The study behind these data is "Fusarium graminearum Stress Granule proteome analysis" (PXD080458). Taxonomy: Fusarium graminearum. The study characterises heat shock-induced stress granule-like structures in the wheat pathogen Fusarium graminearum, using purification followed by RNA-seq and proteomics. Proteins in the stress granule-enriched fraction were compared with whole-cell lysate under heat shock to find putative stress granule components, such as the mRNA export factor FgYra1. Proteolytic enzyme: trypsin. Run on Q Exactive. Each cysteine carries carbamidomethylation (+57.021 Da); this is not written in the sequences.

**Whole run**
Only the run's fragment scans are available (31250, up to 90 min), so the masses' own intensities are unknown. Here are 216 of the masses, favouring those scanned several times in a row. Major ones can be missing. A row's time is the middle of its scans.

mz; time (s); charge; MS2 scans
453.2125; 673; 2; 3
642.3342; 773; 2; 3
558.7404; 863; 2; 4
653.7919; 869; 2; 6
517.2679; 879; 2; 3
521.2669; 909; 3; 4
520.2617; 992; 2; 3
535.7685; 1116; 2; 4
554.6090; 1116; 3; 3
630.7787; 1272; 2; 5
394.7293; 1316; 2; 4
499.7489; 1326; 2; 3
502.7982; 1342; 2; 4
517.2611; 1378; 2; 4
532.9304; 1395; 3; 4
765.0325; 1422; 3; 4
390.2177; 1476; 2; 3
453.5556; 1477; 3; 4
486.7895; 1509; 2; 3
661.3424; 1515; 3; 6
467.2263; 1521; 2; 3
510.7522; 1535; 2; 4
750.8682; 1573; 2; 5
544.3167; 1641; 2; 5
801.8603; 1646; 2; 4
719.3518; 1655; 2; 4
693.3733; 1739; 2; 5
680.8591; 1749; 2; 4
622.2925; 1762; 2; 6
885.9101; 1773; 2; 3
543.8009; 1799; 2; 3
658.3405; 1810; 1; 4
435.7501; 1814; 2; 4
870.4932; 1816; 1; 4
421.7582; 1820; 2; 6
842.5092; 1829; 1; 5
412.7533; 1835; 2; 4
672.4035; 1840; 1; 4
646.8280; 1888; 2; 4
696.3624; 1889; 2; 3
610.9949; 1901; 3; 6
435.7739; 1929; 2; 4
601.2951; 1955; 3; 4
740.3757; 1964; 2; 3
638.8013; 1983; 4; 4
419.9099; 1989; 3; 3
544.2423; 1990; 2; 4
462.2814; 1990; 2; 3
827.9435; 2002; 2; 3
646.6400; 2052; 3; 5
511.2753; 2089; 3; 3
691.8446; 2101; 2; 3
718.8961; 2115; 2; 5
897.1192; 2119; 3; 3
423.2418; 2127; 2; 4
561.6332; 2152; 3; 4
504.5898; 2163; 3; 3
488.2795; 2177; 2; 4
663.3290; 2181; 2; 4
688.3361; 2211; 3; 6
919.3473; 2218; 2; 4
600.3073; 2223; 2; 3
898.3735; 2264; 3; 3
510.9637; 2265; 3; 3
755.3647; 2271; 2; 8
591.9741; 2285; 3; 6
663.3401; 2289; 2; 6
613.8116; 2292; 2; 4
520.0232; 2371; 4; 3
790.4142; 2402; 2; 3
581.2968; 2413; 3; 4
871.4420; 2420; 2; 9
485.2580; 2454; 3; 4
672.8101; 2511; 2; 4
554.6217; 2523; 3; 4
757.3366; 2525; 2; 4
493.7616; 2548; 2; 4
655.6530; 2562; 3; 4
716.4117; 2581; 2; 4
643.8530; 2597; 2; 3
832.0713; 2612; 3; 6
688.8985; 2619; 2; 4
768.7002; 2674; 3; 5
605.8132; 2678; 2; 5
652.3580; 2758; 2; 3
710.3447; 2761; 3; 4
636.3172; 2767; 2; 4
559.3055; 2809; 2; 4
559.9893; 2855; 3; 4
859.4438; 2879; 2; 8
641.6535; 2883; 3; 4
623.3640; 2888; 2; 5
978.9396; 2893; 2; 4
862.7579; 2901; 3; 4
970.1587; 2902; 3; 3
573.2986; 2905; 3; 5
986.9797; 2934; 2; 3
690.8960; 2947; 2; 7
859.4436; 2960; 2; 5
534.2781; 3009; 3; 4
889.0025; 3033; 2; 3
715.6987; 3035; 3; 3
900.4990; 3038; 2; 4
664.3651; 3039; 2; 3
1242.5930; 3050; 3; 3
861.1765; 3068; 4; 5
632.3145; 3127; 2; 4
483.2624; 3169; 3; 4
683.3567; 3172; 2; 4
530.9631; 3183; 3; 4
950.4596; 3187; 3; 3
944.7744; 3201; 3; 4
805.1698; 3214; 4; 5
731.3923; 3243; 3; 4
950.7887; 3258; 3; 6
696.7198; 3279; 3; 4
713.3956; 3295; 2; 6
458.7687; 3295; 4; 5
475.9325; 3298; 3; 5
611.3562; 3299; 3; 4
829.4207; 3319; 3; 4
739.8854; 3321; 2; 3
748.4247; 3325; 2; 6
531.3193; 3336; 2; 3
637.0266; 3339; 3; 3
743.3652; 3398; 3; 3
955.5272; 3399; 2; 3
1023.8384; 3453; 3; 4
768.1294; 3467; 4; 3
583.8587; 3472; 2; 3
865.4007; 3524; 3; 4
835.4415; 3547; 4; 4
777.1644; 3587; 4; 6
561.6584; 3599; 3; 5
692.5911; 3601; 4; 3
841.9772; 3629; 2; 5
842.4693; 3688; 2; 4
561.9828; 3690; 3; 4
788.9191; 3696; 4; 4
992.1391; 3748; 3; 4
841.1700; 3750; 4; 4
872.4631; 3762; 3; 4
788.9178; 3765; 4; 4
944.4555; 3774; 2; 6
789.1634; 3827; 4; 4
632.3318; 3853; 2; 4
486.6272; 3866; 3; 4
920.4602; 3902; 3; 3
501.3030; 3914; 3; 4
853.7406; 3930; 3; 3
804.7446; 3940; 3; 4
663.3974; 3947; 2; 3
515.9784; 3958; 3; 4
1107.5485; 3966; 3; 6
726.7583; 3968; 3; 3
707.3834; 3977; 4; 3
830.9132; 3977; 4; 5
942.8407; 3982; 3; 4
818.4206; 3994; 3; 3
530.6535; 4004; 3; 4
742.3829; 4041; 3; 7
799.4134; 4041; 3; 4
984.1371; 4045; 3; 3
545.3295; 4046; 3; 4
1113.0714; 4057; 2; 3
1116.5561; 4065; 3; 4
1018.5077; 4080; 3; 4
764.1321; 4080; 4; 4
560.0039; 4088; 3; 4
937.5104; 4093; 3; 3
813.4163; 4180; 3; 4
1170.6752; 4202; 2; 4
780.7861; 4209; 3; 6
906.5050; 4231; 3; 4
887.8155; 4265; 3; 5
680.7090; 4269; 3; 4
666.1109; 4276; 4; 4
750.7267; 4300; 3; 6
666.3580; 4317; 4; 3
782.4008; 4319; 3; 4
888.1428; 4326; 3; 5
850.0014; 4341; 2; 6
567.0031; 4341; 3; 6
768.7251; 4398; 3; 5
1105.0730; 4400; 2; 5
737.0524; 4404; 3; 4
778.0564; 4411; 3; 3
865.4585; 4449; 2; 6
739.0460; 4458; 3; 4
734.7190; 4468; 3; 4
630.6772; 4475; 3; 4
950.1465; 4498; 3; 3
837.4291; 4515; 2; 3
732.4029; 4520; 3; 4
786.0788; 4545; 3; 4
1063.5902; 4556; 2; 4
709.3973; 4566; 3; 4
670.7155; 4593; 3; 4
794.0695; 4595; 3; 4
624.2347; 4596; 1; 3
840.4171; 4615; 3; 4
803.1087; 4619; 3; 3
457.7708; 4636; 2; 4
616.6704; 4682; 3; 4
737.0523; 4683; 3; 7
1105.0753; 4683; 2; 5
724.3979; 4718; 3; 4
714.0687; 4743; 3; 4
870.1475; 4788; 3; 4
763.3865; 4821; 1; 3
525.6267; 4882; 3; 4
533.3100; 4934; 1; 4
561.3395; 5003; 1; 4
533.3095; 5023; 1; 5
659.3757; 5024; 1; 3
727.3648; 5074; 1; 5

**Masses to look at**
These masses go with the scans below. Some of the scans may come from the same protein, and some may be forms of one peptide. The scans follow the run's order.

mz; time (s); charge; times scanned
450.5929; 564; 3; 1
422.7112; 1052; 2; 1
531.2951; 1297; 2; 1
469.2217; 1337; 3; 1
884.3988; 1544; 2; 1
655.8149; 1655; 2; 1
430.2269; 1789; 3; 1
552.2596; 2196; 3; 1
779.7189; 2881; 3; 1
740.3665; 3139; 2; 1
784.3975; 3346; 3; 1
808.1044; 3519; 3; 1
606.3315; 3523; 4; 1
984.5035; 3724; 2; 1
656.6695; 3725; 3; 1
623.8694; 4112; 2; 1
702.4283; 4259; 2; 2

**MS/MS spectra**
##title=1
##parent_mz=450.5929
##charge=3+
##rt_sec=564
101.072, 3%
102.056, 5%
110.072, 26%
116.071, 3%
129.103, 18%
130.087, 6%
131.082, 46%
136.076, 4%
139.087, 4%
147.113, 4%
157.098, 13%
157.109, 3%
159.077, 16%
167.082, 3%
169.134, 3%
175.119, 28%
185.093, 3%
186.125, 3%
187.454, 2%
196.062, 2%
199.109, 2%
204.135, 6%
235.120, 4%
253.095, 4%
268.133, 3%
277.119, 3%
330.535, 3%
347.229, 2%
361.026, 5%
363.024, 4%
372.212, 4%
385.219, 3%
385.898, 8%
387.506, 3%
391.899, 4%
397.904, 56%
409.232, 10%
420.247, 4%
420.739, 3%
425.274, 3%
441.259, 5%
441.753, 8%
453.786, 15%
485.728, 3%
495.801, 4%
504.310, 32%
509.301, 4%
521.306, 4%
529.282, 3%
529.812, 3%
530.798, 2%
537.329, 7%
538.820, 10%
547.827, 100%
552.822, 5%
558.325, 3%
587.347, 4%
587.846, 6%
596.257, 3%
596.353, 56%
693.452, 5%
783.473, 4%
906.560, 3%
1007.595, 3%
Marked peaks: -
Rank 1: no confident match

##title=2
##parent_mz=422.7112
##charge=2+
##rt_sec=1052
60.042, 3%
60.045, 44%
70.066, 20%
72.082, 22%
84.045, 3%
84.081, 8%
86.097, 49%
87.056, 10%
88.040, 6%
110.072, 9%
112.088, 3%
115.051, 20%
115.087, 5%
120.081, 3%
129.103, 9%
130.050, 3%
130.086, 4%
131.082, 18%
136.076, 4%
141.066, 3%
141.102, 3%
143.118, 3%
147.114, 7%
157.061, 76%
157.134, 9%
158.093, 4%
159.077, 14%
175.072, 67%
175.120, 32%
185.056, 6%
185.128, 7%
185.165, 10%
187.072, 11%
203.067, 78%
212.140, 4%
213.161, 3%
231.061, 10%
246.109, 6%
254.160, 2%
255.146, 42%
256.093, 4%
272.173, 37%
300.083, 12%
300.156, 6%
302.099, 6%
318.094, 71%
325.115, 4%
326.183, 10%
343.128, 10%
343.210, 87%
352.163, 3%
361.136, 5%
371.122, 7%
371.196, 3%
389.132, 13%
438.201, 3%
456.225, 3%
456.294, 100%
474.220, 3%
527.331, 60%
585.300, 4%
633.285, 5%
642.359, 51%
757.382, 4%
Marked peaks:
60.05: a1
70.07: Imm-P
86.10: Imm-L/I
88.04: Imm-D
112.09: Imm-R-NH3
157.13: internal AL-CO
158.09: y1-NH3
159.08: internal DA-CO
175.07: a2
175.12: y1
185.06: b2-H2O
185.13: internal AL
187.07: internal DA
203.07: b2
231.06: internal DD
254.16: y2-H2O
255.15: y2-NH3
272.17: y2
300.08: b3-H2O
300.16: internal DAL
302.10: internal DDA
318.09: b3
326.18: y3-NH3
343.21: y3
361.14: a4
371.12: b4-H2O
371.20: internal DALA
389.13: b4
456.29: y4
527.33: y5
642.36: y6
757.38: y7
Rank 1: SDDALAPR
Confidence: confident

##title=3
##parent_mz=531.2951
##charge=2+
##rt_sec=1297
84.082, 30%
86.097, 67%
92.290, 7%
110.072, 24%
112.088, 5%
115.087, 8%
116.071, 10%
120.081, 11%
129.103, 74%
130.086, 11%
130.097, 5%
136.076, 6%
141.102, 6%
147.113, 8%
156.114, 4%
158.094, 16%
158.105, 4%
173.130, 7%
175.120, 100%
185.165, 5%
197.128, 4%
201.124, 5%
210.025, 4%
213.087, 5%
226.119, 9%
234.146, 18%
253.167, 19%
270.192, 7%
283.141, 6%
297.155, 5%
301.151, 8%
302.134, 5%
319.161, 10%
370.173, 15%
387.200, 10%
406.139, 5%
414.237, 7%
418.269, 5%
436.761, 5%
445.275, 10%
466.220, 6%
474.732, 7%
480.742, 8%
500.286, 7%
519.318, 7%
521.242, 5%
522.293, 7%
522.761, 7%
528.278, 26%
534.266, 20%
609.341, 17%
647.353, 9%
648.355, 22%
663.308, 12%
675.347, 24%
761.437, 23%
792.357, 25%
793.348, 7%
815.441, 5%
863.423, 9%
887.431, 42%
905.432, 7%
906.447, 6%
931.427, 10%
Marked peaks:
84.08: Imm-K-NH3
86.10: Imm-L/I
129.10: y1-H2O
130.09: y1-NH3
147.11: y1
234.15: y2
283.14: b3-H2O
301.15: b3
302.13: internal ETA
414.24: b4
418.27: y4
436.76: y8-NH3 2+
445.28: y8 2+
519.32: y5
522.29: precursor-H2O 2+
648.36: y6
761.44: y7
Rank 1: GDKIETALSK
Confidence: confident

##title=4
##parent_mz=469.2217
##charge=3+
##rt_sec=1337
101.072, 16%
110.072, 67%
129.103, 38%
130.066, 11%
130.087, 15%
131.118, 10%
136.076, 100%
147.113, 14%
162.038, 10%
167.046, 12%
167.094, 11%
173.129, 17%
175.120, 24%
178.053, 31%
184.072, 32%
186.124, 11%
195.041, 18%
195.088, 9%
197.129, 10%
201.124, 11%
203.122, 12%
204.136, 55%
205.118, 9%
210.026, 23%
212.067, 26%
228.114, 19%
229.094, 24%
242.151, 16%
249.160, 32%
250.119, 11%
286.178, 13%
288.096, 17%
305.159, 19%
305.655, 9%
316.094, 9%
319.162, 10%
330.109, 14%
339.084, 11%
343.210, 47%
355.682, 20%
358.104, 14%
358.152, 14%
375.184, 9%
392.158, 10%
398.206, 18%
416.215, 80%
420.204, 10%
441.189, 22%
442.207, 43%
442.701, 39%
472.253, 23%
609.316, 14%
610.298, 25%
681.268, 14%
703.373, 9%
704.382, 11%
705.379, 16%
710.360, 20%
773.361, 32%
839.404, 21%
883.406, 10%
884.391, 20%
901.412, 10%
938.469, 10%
Marked peaks:
101.07: Imm-Q
110.07: Imm-H
129.10: y1-H2O
130.09: y1-NH3
136.08: Imm-Y
147.11: y1
167.09: internal GH-CO
186.12: y2-H2O
195.09: internal GH
204.14: y2
212.07: b2-NH3
229.09: b2
242.15: internal IQ
305.66: y6 2+
319.16: y3
358.15: internal YGH
392.16: b3
398.21: y4-H2O
416.22: y4
442.21: y8-H2O 2+
442.70: y8-NH3 2+
610.30: y6
773.36: y7
883.41: y8-H2O
884.39: y8-NH3
901.41: y8
Rank 1: NNYIQYGHPDGK
Confidence: confident

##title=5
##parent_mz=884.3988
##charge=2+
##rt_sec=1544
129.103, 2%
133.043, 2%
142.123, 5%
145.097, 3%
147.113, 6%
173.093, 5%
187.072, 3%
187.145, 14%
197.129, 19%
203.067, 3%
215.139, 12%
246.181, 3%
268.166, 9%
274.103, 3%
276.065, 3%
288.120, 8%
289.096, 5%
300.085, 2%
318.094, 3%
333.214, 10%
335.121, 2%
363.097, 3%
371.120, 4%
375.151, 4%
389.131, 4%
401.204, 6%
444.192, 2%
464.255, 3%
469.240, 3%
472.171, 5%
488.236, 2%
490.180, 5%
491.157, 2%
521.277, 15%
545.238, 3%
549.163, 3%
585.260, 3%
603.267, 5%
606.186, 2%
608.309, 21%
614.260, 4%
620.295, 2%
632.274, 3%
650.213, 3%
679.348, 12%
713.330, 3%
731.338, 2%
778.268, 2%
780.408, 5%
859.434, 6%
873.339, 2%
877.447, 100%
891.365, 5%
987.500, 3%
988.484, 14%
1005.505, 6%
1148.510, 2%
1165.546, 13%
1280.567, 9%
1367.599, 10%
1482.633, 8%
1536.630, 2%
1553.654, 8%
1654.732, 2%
Marked peaks:
129.10: y1-H2O
133.04: Imm-C(cam)
145.10: internal TA-CO
147.11: y1
173.09: internal TA
187.07: internal AD
187.15: a2
197.13: b2-H2O
203.07: internal DS
215.14: b2
246.18: y2
268.17: b3-H2O
274.10: internal ADS
276.07: internal DC
288.12: internal TAD
289.10: internal CQ
300.09: internal DSD-H2O
318.09: internal DSD
333.21: y3
363.10: internal SDC
375.15: internal TADS
389.13: internal ADSD
401.20: b4
464.26: y4
488.24: b5
491.16: internal SDCQ
521.28: y5
545.24: internal PTASGM
585.26: b6-H2O
603.27: b6
608.31: y6
632.27: y12-NH3 2+
679.35: y7
859.43: y9-H2O
873.34: b8-H2O
877.45: y9
987.50: y10-H2O
988.48: y10-NH3
1005.51: y10
1148.51: y11-NH3
1165.55: y11
1280.57: y12
1367.60: y13
1482.63: y14
1536.63: y15-NH3
1553.65: y15
Rank 1: ITADSDCQPTASGMSVK
Confidence: confident

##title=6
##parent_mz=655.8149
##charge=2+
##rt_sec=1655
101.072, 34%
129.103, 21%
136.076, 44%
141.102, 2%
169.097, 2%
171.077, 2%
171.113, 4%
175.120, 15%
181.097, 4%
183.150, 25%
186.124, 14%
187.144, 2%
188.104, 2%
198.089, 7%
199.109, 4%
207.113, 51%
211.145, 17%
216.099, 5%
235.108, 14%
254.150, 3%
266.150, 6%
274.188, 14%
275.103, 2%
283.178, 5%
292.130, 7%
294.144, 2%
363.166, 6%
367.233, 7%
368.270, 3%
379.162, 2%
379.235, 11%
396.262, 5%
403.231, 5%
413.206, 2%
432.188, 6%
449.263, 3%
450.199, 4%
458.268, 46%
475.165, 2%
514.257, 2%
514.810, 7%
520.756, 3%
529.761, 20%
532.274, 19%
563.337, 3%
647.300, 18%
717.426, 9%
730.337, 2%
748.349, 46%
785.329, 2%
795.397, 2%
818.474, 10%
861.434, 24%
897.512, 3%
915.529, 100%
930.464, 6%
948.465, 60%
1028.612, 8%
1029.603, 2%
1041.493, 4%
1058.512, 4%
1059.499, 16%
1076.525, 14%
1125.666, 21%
Marked peaks:
101.07: Imm-Q
136.08: Imm-Y
175.12: y1
188.10: internal QS-CO
198.09: internal QS-H2O
207.11: a2
216.10: internal QS
235.11: b2
274.19: y2
292.13: internal YQ
363.17: b3
379.16: internal YQS
403.23: y3
432.19: b4-H2O
450.20: b4
475.17: internal TDEE
529.76: y9-H2O 2+
532.27: y4
647.30: y5
730.34: y6-H2O
748.35: y6
861.43: y7
930.46: y8-H2O
948.47: y8
1058.51: y9-H2O
1059.50: y9-NH3
1076.53: y9
Rank 1: AYQSLTDEEVR
Confidence: confident
Probable co-eluting peptide: GKPLPTGTATVIR (2+), giving b2 186.12, b3 283.18, b4 396.26, y7 717.43, y8 818.47, y9 915.53, y10 1028.61, y11 1125.67

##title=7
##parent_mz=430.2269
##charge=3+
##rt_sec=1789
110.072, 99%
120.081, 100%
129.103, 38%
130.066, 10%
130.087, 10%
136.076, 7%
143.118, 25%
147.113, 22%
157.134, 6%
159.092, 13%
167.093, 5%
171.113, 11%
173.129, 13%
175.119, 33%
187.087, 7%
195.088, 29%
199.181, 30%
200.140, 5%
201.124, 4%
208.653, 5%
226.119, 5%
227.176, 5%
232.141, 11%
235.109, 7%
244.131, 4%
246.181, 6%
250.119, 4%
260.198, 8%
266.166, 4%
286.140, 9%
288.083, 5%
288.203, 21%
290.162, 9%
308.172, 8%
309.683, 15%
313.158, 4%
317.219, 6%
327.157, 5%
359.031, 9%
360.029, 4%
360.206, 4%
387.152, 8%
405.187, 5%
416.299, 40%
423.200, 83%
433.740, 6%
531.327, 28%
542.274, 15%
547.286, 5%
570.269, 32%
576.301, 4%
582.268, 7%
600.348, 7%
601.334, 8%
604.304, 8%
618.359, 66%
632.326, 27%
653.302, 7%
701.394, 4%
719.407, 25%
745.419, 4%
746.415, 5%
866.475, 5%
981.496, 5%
Marked peaks: -
Rank 1: no confident match

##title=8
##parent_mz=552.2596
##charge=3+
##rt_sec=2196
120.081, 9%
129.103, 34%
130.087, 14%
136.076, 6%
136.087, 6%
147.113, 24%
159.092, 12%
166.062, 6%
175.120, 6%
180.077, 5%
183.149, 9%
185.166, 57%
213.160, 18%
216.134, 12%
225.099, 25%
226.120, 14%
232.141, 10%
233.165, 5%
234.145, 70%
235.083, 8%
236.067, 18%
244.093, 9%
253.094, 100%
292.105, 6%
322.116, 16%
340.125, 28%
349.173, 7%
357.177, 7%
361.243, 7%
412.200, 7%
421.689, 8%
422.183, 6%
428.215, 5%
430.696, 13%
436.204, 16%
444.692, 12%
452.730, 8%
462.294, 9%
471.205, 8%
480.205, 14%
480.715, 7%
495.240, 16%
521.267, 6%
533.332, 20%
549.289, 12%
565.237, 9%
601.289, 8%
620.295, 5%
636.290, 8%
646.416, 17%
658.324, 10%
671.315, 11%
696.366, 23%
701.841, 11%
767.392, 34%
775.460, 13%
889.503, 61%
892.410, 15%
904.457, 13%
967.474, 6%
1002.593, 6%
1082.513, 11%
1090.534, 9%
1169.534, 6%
Marked peaks:
120.08: Imm-F
129.10: y1-H2O
130.09: y1-NH3
147.11: y1
159.09: Imm-W
216.13: y2-H2O
225.10: a2
226.12: internal PQ
234.15: y2
235.08: b2-H2O
253.09: b2
322.12: b3-H2O
340.13: b3
349.17: y3
412.20: internal PQW
436.20: y4
444.69: b7 2+
452.73: y8 2+
471.21: b8-H2O 2+
480.21: b8 2+
549.29: y5
565.24: b5
620.30: internal PQWHA
658.32: y11 2+
701.84: y12 2+
767.39: y7
904.46: y8
1090.53: y9
Rank 1: DHSPQWHAFLSDSK
Confidence: confident

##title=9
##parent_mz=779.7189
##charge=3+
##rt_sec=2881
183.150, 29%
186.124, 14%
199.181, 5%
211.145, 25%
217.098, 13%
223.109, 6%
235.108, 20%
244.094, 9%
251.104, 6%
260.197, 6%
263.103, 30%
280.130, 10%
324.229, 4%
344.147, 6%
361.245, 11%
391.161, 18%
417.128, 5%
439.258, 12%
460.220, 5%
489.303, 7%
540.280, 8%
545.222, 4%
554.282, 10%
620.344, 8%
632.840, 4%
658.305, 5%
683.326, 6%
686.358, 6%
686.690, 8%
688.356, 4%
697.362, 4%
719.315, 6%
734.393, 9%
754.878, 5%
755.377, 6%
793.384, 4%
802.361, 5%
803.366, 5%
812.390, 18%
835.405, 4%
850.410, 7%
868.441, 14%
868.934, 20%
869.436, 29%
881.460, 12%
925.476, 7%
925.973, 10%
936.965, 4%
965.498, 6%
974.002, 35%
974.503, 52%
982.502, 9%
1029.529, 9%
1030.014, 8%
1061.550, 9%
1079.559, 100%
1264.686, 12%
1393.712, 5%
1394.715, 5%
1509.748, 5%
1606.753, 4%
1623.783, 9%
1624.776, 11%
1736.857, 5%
Marked peaks:
183.15: internal PI-CO
186.12: internal GK
211.15: internal PI
235.11: a2
244.09: internal DQ
260.20: y2
263.10: b2
324.23: internal PII
344.15: internal IDD
361.25: y3
391.16: b3
417.13: internal DDEG
439.26: internal PIID
460.22: internal PTFN
489.30: y4
540.28: y9 2+
554.28: internal PIIDD
620.34: y5
632.84: y11 2+
683.33: internal PIIDDE
688.36: y12-H2O 2+
697.36: y12 2+
719.32: internal PTFNMQ
734.39: y6
754.88: y13 2+
755.38: y13 2+ iso1
793.38: b14-H2O 2+
812.39: y14 2+
850.41: b15-H2O 2+
868.93: y15 2+
869.44: y15 2+ iso1
881.46: y7
925.48: y16 2+
925.97: y16 2+ iso1
965.50: y17-NH3 2+
974.00: y17 2+
974.50: y17 2+ iso1
982.50: y8
1029.53: y18-NH3 2+
1061.55: y9-H2O
1079.56: y9
1264.69: y11
1393.71: y12
1394.72: y12 iso1
1606.75: y14-NH3
1623.78: y14
1624.78: y14 iso1
1736.86: y15
Rank 1: FDQPIIDDEGKPTFNMQTLK
Confidence: confident

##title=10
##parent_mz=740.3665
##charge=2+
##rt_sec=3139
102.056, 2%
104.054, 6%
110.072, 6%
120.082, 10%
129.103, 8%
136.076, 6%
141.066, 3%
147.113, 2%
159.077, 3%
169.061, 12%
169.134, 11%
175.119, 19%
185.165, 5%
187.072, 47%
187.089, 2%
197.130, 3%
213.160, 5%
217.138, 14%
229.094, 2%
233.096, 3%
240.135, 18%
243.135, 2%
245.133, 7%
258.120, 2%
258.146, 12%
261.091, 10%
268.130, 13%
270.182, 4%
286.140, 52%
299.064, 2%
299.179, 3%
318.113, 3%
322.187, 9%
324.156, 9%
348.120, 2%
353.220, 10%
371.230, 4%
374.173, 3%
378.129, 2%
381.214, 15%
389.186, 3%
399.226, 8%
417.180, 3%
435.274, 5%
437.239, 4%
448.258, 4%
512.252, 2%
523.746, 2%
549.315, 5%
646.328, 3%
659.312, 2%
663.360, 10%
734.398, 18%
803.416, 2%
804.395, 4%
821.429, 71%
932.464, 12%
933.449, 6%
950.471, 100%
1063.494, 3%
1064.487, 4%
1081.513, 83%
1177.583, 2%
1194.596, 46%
Marked peaks:
102.06: a1
104.05: Imm-M
120.08: Imm-F
159.08: a2
169.06: b2-H2O
175.12: y1
185.17: internal VL-CO
187.07: b2
213.16: internal VL
217.14: internal LM-CO
229.09: internal NN
233.10: internal ME-CO
245.13: internal LM
258.15: a3
261.09: internal ME
268.13: b3-H2O
270.18: internal GVL
286.14: b3
322.19: y2
371.23: a4
374.17: internal LME
381.21: b4-H2O
399.23: b4
435.27: y3
512.25: b5-H2O
549.32: y4
646.33: y5-NH3
659.31: b6
663.36: y5
734.40: y6
803.42: y7-H2O
804.40: y7-NH3
821.43: y7
932.46: y8-H2O
933.45: y8-NH3
950.47: y8
1063.49: y9-H2O
1064.49: y9-NH3
1081.51: y9
1194.60: y10
Rank 1: EGVLMESANNLFR
Confidence: confident

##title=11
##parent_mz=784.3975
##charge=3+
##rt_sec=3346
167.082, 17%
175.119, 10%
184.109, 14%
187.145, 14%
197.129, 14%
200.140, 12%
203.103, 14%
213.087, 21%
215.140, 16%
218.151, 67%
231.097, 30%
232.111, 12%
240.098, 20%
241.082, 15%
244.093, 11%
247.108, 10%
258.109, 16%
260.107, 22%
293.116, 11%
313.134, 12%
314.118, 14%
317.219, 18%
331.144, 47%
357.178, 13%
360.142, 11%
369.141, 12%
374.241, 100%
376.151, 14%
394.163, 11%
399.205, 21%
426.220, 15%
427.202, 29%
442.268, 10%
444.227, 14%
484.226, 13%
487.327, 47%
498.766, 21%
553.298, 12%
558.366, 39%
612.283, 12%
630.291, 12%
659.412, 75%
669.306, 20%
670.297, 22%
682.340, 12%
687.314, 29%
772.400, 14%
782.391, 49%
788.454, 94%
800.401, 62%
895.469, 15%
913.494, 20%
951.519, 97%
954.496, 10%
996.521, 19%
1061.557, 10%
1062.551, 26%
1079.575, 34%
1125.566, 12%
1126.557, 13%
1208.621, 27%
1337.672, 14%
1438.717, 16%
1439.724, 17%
Marked peaks:
187.15: internal LT-CO
197.13: internal LT-H2O
200.14: y2-H2O
203.10: internal TE-CO
213.09: internal TE-H2O
215.14: internal LT
218.15: y2
231.10: internal TE
232.11: a2
240.10: internal EQ-H2O
244.09: internal GEG
258.11: internal EQ
260.11: b2
293.12: internal YE
313.13: b3-H2O
314.12: b3-NH3
317.22: y3
331.14: b3
357.18: internal IGEG
360.14: internal TEE
374.24: y4
376.15: internal YET-H2O
394.16: internal YET
426.22: b4-H2O
427.20: b4-NH3
444.23: b4
484.23: b5-NH3
487.33: y5
558.37: y6
612.28: b6-H2O
630.29: b6
659.41: y7
669.31: b7-H2O
670.30: b7-NH3
687.31: b7
772.40: a8
782.39: b8-H2O
788.45: y8
800.40: b8
895.47: b9-H2O
913.49: b9
951.52: y9
954.50: y18 2+
996.52: b10-H2O
1061.56: y10-H2O
1062.55: y10-NH3
1079.58: y10
1125.57: b11-H2O
1126.56: b11-NH3
1208.62: y11
1337.67: y12
1438.72: y13
1439.72: y13 iso1
Rank 1: QMAIGEGLLTEEQYETAIGVAK
Confidence: confident

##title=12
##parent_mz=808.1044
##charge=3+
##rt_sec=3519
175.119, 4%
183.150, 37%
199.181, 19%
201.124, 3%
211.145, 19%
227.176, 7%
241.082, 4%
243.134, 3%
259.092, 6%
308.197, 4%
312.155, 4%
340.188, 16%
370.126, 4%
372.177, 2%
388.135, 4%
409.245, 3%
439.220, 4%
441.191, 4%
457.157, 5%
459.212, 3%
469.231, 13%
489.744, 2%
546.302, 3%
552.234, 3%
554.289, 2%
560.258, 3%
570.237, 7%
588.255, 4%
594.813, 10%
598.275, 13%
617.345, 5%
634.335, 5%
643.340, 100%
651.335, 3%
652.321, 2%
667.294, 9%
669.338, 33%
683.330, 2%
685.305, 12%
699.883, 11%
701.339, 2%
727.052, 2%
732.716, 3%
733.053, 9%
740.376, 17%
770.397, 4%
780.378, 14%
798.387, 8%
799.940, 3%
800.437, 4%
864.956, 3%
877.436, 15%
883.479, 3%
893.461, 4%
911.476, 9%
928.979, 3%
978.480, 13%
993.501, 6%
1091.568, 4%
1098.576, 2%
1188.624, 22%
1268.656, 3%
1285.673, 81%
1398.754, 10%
Marked peaks:
175.12: y1
183.15: internal IP-CO
199.18: a2
201.12: internal SI
211.15: internal IP
227.18: b2
241.08: internal EE-H2O
243.13: internal IE
259.09: internal EE
308.20: internal LPP
340.19: internal PIE
370.13: internal EEE-H2O
372.18: internal IEE
388.14: internal EEE
409.25: internal PPLT
439.22: y7 2+
459.21: internal EESI
469.23: internal PIEE
489.74: y8 2+
546.30: internal PPLTH
594.81: y10 2+
598.28: internal PIEEE
617.35: internal PPLTHA
634.34: y11-H2O 2+
643.34: y11 2+
669.34: y5
685.31: internal PIEEES
699.88: y12 2+
732.72: y19 3+
740.38: y6
799.94: y14 2+
800.44: y14 2+ iso1
877.44: y7
883.48: a8
893.46: b8-H2O
911.48: b8
928.98: y16 2+
978.48: y8
993.50: y17 2+
1091.57: y9
1098.58: y19 2+
1188.62: y10
1268.66: y11-NH3
1285.67: y11
1398.75: y12
Rank 1: LIPIEEESILPPLTHAPYYAR
Confidence: confident

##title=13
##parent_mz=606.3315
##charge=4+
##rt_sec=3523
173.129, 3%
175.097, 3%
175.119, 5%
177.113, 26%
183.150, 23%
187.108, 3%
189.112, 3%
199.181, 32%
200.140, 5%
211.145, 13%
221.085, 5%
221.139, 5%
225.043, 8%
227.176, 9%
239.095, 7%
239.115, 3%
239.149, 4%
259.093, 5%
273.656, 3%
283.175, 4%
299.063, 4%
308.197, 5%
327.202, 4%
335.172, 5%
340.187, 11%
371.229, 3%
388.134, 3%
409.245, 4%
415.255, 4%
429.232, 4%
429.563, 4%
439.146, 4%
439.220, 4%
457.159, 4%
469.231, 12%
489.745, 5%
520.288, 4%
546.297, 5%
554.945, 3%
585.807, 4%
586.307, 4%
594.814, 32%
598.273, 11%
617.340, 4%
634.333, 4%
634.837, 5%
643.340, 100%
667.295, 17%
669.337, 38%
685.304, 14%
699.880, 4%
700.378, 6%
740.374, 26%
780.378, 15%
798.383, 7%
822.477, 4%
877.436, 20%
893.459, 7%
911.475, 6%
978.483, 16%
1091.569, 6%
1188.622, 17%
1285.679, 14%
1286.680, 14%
The same neutral mass as scan 12, at another charge and at about the same time. The peaks in common include that scan's y8, y8 2+, y9, y10, y10 2+, y11, y11 2+ and y12 2+.
Marked peaks:
175.12: y1
183.15: internal IP-CO
199.18: a2
211.15: internal IP
227.18: b2
239.12: internal TH
259.09: internal EE
308.20: internal LPP
335.17: y5 2+
340.19: internal PIE
388.13: internal EEE
409.25: internal PPLT
429.23: y11 3+
429.56: y11 3+ iso1
439.22: y7 2+
469.23: internal PIEE
489.75: y8 2+
520.29: internal PLTHA
585.81: y10-H2O 2+
586.31: y10-NH3 2+
594.81: y10 2+
598.27: internal PIEEE
617.34: internal PPLTHA
634.33: y11-H2O 2+
634.84: y11-H2O 2+ iso1
643.34: y11 2+
669.34: y5
685.30: internal PIEEES
699.88: y12 2+
700.38: y12 2+ iso1
740.37: y6
877.44: y7
893.46: b8-H2O
911.48: b8
978.48: y8
1091.57: y9
1188.62: y10
1285.68: y11
1286.68: y11 iso1
Rank 1: LIPIEEESILPPLTHAPYYAR
Confidence: confident

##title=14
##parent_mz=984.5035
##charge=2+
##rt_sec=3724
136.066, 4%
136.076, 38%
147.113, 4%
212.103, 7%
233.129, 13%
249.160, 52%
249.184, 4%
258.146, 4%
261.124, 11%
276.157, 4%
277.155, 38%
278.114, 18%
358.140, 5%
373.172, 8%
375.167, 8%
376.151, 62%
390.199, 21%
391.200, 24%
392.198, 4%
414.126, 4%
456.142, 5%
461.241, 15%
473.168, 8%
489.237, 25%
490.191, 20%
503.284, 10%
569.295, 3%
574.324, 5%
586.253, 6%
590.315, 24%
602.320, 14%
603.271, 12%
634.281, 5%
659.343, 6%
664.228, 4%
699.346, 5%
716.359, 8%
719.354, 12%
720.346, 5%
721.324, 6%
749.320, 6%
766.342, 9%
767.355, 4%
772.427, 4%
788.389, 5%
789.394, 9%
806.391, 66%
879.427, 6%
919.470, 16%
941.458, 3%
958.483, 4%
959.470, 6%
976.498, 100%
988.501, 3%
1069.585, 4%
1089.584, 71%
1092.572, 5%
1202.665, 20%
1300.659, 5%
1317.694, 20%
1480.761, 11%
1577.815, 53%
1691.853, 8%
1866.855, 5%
Marked peaks:
136.08: Imm-Y
147.11: y1
212.10: internal NP
233.13: internal PY-CO
249.16: a2
258.15: y2-H2O
261.12: internal PY
276.16: y2
277.16: b2
278.11: internal YN
373.17: y3-NH3
375.17: internal YNP
376.15: internal PYD
390.20: y3
391.20: b3
489.24: internal PYDI
490.19: internal NPYD
503.28: y4
590.32: y5
602.32: internal PYDIL
659.34: internal PYDILG
719.35: y6
749.32: b6-NH3
766.34: b6
806.39: y7
879.43: b7
919.47: y8
958.48: y9-H2O
959.47: y9-NH3
976.50: y9
1089.58: y10
1202.67: y11
1300.66: y12-NH3
1317.69: y12
1480.76: y13
1577.82: y14
1691.85: y15
Rank 1: IYNPYDILGISESLNEK
Confidence: confident

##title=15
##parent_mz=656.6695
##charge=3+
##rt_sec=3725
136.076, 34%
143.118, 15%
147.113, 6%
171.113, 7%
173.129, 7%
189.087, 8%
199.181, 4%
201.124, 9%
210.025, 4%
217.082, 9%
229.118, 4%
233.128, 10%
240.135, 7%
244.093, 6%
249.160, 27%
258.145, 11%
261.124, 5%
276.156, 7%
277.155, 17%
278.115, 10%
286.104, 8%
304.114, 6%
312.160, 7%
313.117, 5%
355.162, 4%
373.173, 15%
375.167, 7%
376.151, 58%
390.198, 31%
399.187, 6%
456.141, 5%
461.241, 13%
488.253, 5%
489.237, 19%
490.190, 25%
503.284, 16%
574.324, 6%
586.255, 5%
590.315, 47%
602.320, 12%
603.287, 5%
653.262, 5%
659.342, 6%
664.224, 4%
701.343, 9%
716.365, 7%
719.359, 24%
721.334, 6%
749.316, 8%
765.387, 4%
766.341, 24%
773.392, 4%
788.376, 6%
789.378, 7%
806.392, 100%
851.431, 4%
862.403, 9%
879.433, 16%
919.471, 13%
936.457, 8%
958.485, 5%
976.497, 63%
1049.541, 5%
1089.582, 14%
The same neutral mass as scan 14, in a different charge state and at about the same time. The peaks in common include that scan's y3, y4, y5, y6, y7, y8, y9 and y10.
Marked peaks:
136.08: Imm-Y
143.12: internal LG-CO
147.11: y1
171.11: internal LG
173.13: internal IS-CO
189.09: internal SE-CO
201.12: internal IS
217.08: internal SE
229.12: internal DI
233.13: internal PY-CO
244.09: internal NE
249.16: a2
258.15: y2-H2O
261.12: internal PY
276.16: y2
277.16: b2
278.12: internal YN
286.10: internal SES-H2O
304.11: internal SES
373.17: y3-NH3
375.17: internal YNP
376.15: internal PYD
390.20: y3
488.25: b4
489.24: internal PYDI
503.28: y4
590.32: y5
602.32: internal PYDIL
659.34: internal PYDILG
701.34: y6-H2O
719.36: y6
749.32: b6-NH3
766.34: b6
788.38: y7-H2O
806.39: y7
851.43: a7
862.40: b7-NH3
879.43: b7
919.47: y8
958.49: y9-H2O
976.50: y9
1049.54: b9
1089.58: y10
Rank 1: IYNPYDILGISESLNEK
Confidence: confident

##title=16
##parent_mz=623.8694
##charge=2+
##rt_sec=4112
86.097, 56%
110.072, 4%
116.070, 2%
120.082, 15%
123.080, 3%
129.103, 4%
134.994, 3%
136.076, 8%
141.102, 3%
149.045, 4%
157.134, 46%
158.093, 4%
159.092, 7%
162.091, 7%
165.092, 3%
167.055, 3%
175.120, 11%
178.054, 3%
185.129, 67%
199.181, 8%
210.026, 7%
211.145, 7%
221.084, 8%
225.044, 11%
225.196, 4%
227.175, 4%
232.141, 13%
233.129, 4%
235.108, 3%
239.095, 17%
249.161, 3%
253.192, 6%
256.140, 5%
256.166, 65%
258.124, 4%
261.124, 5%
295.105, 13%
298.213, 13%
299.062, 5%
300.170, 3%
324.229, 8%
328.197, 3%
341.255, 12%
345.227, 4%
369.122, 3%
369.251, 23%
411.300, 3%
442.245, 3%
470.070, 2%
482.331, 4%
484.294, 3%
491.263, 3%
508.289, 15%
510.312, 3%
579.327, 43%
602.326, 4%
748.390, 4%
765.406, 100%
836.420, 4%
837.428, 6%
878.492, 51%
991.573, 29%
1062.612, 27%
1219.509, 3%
Marked peaks:
86.10: Imm-L/I
136.08: Imm-Y
157.13: a2
158.09: y1-NH3
159.09: Imm-W
175.12: y1
185.13: b2
199.18: internal LL-CO
227.18: internal LL
232.14: y2
235.11: internal AY
256.17: b3
258.12: internal WA
298.21: internal LAL
300.17: internal LW
328.20: y3-NH3
341.26: a4
345.23: y3
369.25: b4
411.30: internal LALL
482.33: b5
484.29: internal ALLW
491.26: y4-NH3
508.29: y4
579.33: y5
765.41: y6
878.49: y7
991.57: y8
1062.61: y9
Rank 1: ALALLWAYLGR
Confidence: confident

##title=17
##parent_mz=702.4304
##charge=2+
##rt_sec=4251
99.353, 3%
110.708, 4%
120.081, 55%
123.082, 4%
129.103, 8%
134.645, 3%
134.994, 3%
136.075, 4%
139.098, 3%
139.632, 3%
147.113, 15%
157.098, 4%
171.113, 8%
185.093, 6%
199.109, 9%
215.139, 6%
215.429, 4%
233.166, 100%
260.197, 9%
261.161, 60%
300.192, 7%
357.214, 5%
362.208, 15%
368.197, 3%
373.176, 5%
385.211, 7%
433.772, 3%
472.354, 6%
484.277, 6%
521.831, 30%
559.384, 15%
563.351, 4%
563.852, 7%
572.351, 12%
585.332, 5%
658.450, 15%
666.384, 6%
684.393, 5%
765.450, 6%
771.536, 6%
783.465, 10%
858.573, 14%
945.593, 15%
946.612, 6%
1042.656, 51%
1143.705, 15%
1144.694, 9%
Marked peaks:
120.08: Imm-F
129.10: y1-H2O
147.11: y1
157.10: internal PS-CO
171.11: internal TP-CO
185.09: internal PS
199.11: internal TP
215.14: internal IT
233.17: a2
260.20: y2
261.16: b2
300.19: internal SLV
362.21: b3
385.21: internal PSSL
472.35: y4
484.28: internal PSSLV
521.83: y10 2+
559.38: y5
563.35: y11-H2O 2+
572.35: y11 2+
658.45: y6
771.54: y7
858.57: y8
945.59: y9
1042.66: y10
1143.71: y11
Rank 1: FITPSSLVSLVIK
Confidence: confident

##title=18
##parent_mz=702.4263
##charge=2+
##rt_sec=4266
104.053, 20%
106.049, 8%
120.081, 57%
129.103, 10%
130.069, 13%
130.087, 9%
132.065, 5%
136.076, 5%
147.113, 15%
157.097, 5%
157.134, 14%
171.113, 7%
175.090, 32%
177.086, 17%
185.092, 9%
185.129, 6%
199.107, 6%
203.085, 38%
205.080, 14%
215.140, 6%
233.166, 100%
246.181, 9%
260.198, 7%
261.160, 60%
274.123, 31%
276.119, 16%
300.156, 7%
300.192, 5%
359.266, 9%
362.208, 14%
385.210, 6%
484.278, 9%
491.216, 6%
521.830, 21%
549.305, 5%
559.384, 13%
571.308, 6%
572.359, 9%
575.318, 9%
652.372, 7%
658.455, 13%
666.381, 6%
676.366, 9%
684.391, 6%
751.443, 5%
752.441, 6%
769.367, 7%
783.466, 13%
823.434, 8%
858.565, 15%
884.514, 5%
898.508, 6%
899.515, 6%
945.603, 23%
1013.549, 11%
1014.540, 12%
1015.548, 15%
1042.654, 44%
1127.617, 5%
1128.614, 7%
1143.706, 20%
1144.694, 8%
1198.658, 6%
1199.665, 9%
The same precursor as scan 17 and at about the same time. Recurring here: that scan's y5, y6, y8, y9, y10, y10 2+, y11 and y11 2+.
Marked peaks:
120.08: Imm-F
129.10: y1-H2O
130.09: y1-NH3
147.11: y1
157.10: internal PS-CO
171.11: internal TP-CO
185.09: internal PS
199.11: internal TP
215.14: internal IT
233.17: a2
260.20: y2
261.16: b2
300.19: internal SLV
359.27: y3
362.21: b3
385.21: internal PSSL
484.28: internal PSSLV
521.83: y10 2+
559.38: y5
571.31: internal PSSLVS
572.36: y11 2+
658.46: y6
858.57: y8
945.60: y9
1042.65: y10
1143.71: y11
Rank 1: FITPSSLVSLVIK
Confidence: confident

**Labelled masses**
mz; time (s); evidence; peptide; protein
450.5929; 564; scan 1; not assigned; -
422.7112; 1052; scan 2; SDDALAPR; J domain-containing protein (A0A2H3FM03)
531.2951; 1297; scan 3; GDKIETALSK; J domain-containing protein (A0A2H3FM03)
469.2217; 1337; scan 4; NNYIQYGHPDGK; J domain-containing protein (A0A2H3FM03)
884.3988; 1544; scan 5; ITADSDCQPTASGMSVK; J domain-containing protein (A0A2H3FM03)
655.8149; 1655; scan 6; AYQSLTDEEVR; J domain-containing protein (A0A2H3FM03)
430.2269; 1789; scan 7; not assigned; -
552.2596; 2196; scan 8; DHSPQWHAFLSDSK; J domain-containing protein (A0A2H3FM03)
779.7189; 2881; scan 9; FDQPIIDDEGKPTFNMQTLK; J domain-containing protein (A0A2H3FM03)
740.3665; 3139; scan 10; EGVLMESANNLFR; J domain-containing protein (A0A2H3FM03)
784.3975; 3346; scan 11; QMAIGEGLLTEEQYETAIGVAK; J domain-containing protein (A0A2H3FM03)
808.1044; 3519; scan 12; LIPIEEESILPPLTHAPYYAR; J domain-containing protein (A0A2H3FM03)
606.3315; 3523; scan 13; LIPIEEESILPPLTHAPYYAR; J domain-containing protein (A0A2H3FM03)
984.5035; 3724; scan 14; IYNPYDILGISESLNEK; J domain-containing protein (A0A2H3FM03)
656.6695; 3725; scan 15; IYNPYDILGISESLNEK; J domain-containing protein (A0A2H3FM03)
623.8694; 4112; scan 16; ALALLWAYLGR; J domain-containing protein (A0A2H3FM03)
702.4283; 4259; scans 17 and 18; FITPSSLVSLVIK; J domain-containing protein (A0A2H3FM03)

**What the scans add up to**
- Scans 2, 3, 4, 5, 6, 8, 9, 10, 11, 12, 13, 14, 15, 16, 17 and 18: 13 peptides of J domain-containing protein (FUG_LOCUS103836, A0A2H3FM03, Gibberella zeae). These scans cover residues 39-46, 103-119, 160-182, 233-245, 272-281, 286-302, 318-328, 425-446, 465-477, 524-558 and 572-591 of its 698 residues.